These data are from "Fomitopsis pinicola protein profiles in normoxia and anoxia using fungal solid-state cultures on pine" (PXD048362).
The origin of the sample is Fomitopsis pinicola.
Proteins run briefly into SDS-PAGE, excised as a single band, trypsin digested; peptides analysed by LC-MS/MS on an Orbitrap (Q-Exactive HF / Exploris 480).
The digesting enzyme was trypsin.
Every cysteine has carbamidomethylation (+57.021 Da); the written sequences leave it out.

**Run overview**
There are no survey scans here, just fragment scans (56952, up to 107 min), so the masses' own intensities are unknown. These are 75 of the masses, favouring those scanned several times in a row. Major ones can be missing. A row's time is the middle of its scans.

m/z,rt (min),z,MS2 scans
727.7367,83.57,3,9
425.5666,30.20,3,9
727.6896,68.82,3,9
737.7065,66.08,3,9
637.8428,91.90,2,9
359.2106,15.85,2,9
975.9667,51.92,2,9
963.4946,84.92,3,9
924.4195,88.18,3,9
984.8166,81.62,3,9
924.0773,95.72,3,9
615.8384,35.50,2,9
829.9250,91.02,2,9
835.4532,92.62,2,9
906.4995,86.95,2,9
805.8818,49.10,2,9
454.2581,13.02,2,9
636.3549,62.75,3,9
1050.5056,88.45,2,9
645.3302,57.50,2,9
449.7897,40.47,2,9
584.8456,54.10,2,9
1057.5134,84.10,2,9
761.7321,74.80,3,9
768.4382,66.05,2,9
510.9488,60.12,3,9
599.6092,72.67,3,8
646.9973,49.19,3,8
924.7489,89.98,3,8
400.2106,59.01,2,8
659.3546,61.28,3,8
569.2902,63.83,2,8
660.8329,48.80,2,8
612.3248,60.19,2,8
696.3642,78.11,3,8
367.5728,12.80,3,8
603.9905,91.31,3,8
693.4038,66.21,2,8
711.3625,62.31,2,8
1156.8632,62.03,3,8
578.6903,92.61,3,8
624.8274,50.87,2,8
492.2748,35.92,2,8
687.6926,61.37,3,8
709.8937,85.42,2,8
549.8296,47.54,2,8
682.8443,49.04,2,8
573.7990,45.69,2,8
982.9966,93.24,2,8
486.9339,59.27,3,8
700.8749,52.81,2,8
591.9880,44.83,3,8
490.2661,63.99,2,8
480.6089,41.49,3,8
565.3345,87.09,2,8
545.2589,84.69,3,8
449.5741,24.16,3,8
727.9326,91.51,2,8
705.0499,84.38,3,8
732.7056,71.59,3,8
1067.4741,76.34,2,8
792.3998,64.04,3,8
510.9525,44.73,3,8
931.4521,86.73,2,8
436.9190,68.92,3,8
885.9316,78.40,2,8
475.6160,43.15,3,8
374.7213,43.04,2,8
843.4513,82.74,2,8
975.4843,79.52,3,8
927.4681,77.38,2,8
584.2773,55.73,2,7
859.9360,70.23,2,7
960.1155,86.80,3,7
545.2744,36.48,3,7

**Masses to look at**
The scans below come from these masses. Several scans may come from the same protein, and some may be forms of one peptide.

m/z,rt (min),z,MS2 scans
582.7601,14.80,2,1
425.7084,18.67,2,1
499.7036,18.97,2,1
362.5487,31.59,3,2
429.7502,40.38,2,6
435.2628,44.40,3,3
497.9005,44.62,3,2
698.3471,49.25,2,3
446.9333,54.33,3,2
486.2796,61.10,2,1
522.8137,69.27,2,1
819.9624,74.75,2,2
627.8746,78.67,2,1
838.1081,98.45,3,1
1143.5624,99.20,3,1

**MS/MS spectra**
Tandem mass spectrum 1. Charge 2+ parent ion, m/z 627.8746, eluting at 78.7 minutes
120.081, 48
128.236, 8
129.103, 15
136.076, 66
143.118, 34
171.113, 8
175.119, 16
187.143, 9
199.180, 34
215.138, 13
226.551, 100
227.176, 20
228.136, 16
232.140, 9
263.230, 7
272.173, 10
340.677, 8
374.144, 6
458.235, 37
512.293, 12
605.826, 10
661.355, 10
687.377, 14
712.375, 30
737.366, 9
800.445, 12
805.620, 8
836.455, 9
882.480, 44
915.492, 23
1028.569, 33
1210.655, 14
Best match: LLIDLSQSIPR
Match probability: 99%
Identified fragments: y1 (175.12), a2 (199.18), b2 (227.18), y2 (272.17), y6 (687.38), y8 (915.49), y9 (1028.57)
Likely interfering peptide: GLLNFQGTGIGIAELSHR, 3+, precursor 628.34. Ions: b2 (171.11), y4 (512.29), y6 (712.38), y8 (882.48), y12 (1210.66)

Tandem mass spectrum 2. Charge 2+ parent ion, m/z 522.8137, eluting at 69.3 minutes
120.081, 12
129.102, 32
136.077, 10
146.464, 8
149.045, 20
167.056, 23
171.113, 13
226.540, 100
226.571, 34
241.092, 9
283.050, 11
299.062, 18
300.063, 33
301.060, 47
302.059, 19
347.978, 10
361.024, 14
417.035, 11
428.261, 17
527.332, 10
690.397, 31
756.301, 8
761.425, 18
Best match: GLLAYVPGVR
Match probability: 99%
Identified fragments: imm(Y) (136.08), b2 (171.11), y4 (428.26), y5 (527.33), y6 (690.40), y7 (761.43)

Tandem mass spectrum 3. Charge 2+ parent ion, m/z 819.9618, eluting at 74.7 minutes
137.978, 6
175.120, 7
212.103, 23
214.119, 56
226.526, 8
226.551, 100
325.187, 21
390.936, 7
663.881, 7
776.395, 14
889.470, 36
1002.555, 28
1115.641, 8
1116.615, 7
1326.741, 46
Best match: VNVPNIILTNSGELR
Match probability: 99%
Identified fragments: y1 (175.12), PN internal (212.10), b2 (214.12), PNI internal (325.19), y12^2 (663.88), y7 (776.40), y8 (889.47), y9 (1002.56), y10 (1115.64), y12 (1326.74)

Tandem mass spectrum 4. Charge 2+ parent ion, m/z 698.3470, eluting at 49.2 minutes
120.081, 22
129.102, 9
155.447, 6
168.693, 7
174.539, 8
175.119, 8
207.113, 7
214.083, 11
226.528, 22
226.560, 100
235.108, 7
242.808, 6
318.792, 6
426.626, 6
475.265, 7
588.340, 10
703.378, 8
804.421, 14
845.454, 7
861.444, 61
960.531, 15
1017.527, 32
Best match: GSSFGVGTDIGGSVR
Match probability: 99%
Identified fragments: imm(F) (120.08), y1 (175.12), SF-CO internal (207.11), b3-H2O (214.08), SF internal (235.11), y5 (475.27), y6 (588.34), y7 (703.38), y8 (804.42), y9 (861.44), y11 (1017.53)

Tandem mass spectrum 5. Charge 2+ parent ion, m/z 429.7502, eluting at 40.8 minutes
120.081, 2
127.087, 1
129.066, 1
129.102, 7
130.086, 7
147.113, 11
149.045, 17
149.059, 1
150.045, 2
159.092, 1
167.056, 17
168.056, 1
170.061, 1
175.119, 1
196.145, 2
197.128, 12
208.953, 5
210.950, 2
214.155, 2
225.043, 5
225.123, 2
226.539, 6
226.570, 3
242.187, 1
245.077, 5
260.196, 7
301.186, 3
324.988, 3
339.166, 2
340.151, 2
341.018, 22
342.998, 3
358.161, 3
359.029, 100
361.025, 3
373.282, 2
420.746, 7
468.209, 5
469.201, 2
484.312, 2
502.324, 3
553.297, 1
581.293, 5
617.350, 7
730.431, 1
Best match: QLDEILK
Match probability: 99%
Identified fragments: y1-H2O (129.10), y1-NH3 (130.09), y1 (147.11), a2 (214.16), b2-NH3 (225.12), y2-H2O (242.19), y2 (260.20), b3-H2O (339.17), b3-NH3 (340.15), LDE internal (358.16), y3 (373.28), prec-H2O^2 (420.75), b4-H2O (468.21), y4-H2O (484.31), y4 (502.32), b5-H2O (581.29), y5 (617.35), y6 (730.43)

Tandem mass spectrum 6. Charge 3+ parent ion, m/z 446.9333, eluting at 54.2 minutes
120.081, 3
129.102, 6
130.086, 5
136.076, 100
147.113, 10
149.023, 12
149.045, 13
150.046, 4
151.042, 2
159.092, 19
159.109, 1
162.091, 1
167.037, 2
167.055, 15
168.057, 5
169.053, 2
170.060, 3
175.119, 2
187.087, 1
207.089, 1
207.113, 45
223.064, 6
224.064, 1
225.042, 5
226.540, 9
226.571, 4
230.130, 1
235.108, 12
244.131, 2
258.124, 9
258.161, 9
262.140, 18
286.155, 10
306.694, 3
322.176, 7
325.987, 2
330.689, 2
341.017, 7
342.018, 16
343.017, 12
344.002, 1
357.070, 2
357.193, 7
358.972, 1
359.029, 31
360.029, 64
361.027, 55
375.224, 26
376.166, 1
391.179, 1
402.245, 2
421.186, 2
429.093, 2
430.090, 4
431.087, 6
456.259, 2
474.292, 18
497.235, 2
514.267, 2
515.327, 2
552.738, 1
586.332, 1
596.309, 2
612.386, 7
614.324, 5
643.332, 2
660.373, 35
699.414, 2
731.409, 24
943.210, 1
Best match: ARLDASIPLNLR
Match probability: 90%
Identified fragments: y1 (175.12), y5^2 (306.69), y3 (402.25), b4 (456.26), y4 (515.33), a6 (586.33), b6-H2O (596.31), y5 (612.39), b6 (614.32)

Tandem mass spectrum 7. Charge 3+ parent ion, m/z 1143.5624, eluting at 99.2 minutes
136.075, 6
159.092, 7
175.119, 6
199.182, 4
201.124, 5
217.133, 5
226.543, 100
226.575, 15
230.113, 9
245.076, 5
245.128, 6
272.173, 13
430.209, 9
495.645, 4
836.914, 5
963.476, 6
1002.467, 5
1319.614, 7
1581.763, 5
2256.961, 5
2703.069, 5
Best match: none found

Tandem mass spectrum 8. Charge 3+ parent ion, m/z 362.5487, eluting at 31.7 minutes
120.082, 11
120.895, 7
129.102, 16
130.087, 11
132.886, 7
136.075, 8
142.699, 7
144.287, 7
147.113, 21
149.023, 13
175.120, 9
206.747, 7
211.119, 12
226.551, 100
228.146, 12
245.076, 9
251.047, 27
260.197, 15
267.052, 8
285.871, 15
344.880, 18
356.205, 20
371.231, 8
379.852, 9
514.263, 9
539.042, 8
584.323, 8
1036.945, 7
Best match: ARQLDEILK
Match probability: 99%
Identified fragments: y1-H2O (129.10), y1-NH3 (130.09), y1 (147.11), b2-NH3 (211.12), b2 (228.15), y2 (260.20), b3 (356.21)

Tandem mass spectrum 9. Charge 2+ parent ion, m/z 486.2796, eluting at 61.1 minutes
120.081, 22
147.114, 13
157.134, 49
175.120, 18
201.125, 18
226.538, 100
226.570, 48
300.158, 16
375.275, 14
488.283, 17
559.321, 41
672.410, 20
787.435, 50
Best match: ALDLAALER
Match probability: 95%
Identified fragments: a2 (157.13), y1 (175.12), b3 (300.16), y4 (488.28), y5 (559.32), y6 (672.41), y7 (787.44)

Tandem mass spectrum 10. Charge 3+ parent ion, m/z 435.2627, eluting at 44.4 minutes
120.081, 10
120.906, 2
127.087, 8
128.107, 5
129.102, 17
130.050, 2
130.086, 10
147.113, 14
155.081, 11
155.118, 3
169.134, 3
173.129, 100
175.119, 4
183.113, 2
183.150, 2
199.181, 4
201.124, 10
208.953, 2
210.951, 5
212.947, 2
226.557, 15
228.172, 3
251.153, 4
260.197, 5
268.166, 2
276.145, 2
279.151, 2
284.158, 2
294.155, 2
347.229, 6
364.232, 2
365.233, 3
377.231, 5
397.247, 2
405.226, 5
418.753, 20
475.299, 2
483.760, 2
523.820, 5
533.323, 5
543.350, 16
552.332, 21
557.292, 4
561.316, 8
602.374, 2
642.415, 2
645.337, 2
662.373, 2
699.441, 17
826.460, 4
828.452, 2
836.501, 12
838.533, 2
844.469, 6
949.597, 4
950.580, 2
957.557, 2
Best match: TVGPLHGVPVSIK
Match probability: 99%
Identified fragments: GP-CO internal (127.09), y1-H2O (129.10), y1-NH3 (130.09), y1 (147.11), GP internal (155.08), a2 (173.13), b2-H2O (183.11), b2 (201.12), y2 (260.20), GPL internal (268.17), HGV internal (294.16), y3 (347.23), PVSI internal (397.25), GPLH internal (405.23), y8^2 (418.75), y9^2 (475.30), y10^2 (523.82), y5 (543.35), y11^2 (552.33), y6 (642.42), y7 (699.44), y8 (836.50), b10 (957.56)

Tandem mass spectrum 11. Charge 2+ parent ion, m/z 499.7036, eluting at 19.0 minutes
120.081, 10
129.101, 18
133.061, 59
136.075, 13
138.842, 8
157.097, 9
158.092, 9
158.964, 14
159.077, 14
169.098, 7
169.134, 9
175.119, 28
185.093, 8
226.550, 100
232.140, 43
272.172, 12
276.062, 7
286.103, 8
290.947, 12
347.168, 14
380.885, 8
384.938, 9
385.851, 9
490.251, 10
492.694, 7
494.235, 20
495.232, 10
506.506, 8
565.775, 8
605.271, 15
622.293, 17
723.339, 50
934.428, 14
Best match: DCTQFDGR
Match probability: 99%
Identified fragments: imm(F) (120.08), y1-NH3 (158.09), y1 (175.12), y2 (232.14), b2 (276.06), y3 (347.17), y4 (494.24), y5-NH3 (605.27), y5 (622.29), y6 (723.34)

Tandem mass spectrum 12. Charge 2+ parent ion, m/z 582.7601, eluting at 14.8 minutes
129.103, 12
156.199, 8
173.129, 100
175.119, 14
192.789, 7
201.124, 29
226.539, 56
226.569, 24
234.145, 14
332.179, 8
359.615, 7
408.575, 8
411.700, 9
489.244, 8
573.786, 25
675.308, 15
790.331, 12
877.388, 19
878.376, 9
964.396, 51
Best match: SLSSDADNAER
Match probability: 99%
Identified fragments: a2 (173.13), y1 (175.12), b2 (201.12), y4 (489.24), y6 (675.31), b8 (790.33), y9 (964.40)

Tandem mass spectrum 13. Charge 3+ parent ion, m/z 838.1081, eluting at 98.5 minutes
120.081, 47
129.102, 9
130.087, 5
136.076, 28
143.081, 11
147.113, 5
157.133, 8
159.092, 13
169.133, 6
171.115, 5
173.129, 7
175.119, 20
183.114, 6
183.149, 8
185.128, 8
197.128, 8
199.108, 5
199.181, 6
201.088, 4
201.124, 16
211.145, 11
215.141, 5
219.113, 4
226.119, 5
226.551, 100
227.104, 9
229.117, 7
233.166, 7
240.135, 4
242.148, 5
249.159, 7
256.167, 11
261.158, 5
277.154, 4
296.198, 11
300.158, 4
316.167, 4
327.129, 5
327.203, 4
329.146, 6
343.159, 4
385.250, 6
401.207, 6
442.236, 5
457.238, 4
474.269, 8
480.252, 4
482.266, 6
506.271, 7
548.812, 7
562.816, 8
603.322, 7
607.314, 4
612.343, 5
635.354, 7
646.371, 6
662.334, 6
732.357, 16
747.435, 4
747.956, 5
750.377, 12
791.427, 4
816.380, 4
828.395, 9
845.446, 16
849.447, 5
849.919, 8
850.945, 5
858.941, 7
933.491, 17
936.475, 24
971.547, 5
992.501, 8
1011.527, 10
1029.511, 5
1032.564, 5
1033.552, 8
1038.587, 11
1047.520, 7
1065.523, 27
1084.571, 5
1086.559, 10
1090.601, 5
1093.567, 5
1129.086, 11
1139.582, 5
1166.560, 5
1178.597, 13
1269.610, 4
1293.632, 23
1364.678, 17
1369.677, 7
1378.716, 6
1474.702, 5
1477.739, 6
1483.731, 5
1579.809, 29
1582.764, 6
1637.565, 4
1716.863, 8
Best match: AAIAEQLVHPLTEFFLEEGLER
Match probability: 99%
Identified fragments: imm(F) (120.08), b2 (143.08), y1 (175.12), b3 (256.17), EGL internal (300.16), b4 (327.20), AEQ internal (329.15), IAEQ internal (442.24), y4-NH3 (457.24), y4 (474.27), y5 (603.32), y6 (732.36), y7 (845.45), y14-H2O^2 (849.92), y14^2 (858.94), y8 (992.50), b18-NH3^2 (1011.53), y18-H2O^2 (1084.57), y18^2 (1093.57), y19^2 (1129.09), y9 (1139.58), y11 (1369.68), y13 (1579.81), y14 (1716.86)

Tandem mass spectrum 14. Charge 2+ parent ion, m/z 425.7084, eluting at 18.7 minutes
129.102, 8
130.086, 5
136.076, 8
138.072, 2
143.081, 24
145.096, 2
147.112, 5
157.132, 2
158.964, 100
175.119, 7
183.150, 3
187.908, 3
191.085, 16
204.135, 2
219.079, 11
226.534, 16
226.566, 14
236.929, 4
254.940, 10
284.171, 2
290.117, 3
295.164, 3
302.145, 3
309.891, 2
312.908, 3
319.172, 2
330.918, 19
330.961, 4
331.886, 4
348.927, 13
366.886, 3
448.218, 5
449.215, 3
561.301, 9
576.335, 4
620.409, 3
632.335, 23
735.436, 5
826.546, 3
Best match: SMALESGR
Match probability: 99%
Identified fragments: y1 (175.12), a2 (191.09), b2 (219.08), b3 (290.12), y3-NH3 (302.15), y3 (319.17), y4 (448.22), y5 (561.30), y6 (632.34)

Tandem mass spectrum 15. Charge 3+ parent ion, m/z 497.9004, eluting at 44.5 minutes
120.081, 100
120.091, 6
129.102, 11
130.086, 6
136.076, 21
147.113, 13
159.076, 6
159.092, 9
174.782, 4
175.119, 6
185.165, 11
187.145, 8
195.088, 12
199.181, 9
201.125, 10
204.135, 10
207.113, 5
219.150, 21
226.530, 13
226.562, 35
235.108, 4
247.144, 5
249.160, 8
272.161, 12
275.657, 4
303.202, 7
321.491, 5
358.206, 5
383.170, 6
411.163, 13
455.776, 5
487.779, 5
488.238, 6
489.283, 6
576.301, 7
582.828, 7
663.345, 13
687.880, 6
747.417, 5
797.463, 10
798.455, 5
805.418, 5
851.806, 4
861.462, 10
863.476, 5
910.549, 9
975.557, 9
Best match: GHDTPSSFSSWVGK
Match probability: 99%
Identified fragments: imm(F) (120.08), y1-H2O (129.10), y1-NH3 (130.09), y1 (147.11), imm(W) (159.09), b2 (195.09), y2 (204.14), y3 (303.20), a4 (383.17), b4 (411.16), y4 (489.28), y6 (663.35)

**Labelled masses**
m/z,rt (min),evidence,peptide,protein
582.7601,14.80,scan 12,SLSSDADNAER,Eisosome component PIL1-domain-containing protein (S8FIM6)
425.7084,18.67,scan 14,SMALESGR,Uncharacterized protein (S8E6Z8)
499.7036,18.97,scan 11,DCTQFDGR,Uncharacterized protein (S8E6Z8)
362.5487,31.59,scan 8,ARQLDEILK,amidase (S8EQX9)
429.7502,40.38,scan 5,QLDEILK,amidase (S8EQX9)
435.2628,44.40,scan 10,TVGPLHGVPVSIK,amidase (S8EQX9)
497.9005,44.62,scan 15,GHDTPSSFSSWVGK,amidase (S8EQX9)
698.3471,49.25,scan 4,GSSFGVGTDIGGSVR,amidase (S8EQX9)
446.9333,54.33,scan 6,ARLDASIPLNLR,amidase (S8EQX9)
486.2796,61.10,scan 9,ALDLAALER,Uncharacterized protein (S8E6Z8)
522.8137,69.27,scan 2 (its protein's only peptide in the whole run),GLLAYVPGVR,Alpha/beta hydrolase fold-3 domain-containing protein (S8EDC5) (rests on one peptide)
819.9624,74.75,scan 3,VNVPNIILTNSGELR,Uncharacterized protein (S8E6Z8)
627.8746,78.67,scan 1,LLIDLSQSIPR,Vacuolar protein sorting-associated protein 13 (S8FSZ5)
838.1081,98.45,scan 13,AAIAEQLVHPLTEFFLEEGLER,amidase (S8EQX9)
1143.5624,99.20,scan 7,unknown,-

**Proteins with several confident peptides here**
- Scans 3, 9, 11 and 14: 4 peptides of Uncharacterized protein (FOMPIDRAFT_1036777, S8E6Z8, Fomitopsis schrenkii). These scans cover residues 291-306, 417-431 and 482-490 of its 619 residues.
- Scans 4, 5, 6, 8, 10, 13 and 15: 7 peptides of amidase (FOMPIDRAFT_130741, S8EQX9, Fomitopsis schrenkii). These scans cover residues 13-24, 84-114, 119-131, 138-151 and 218-232 of its 539 residues.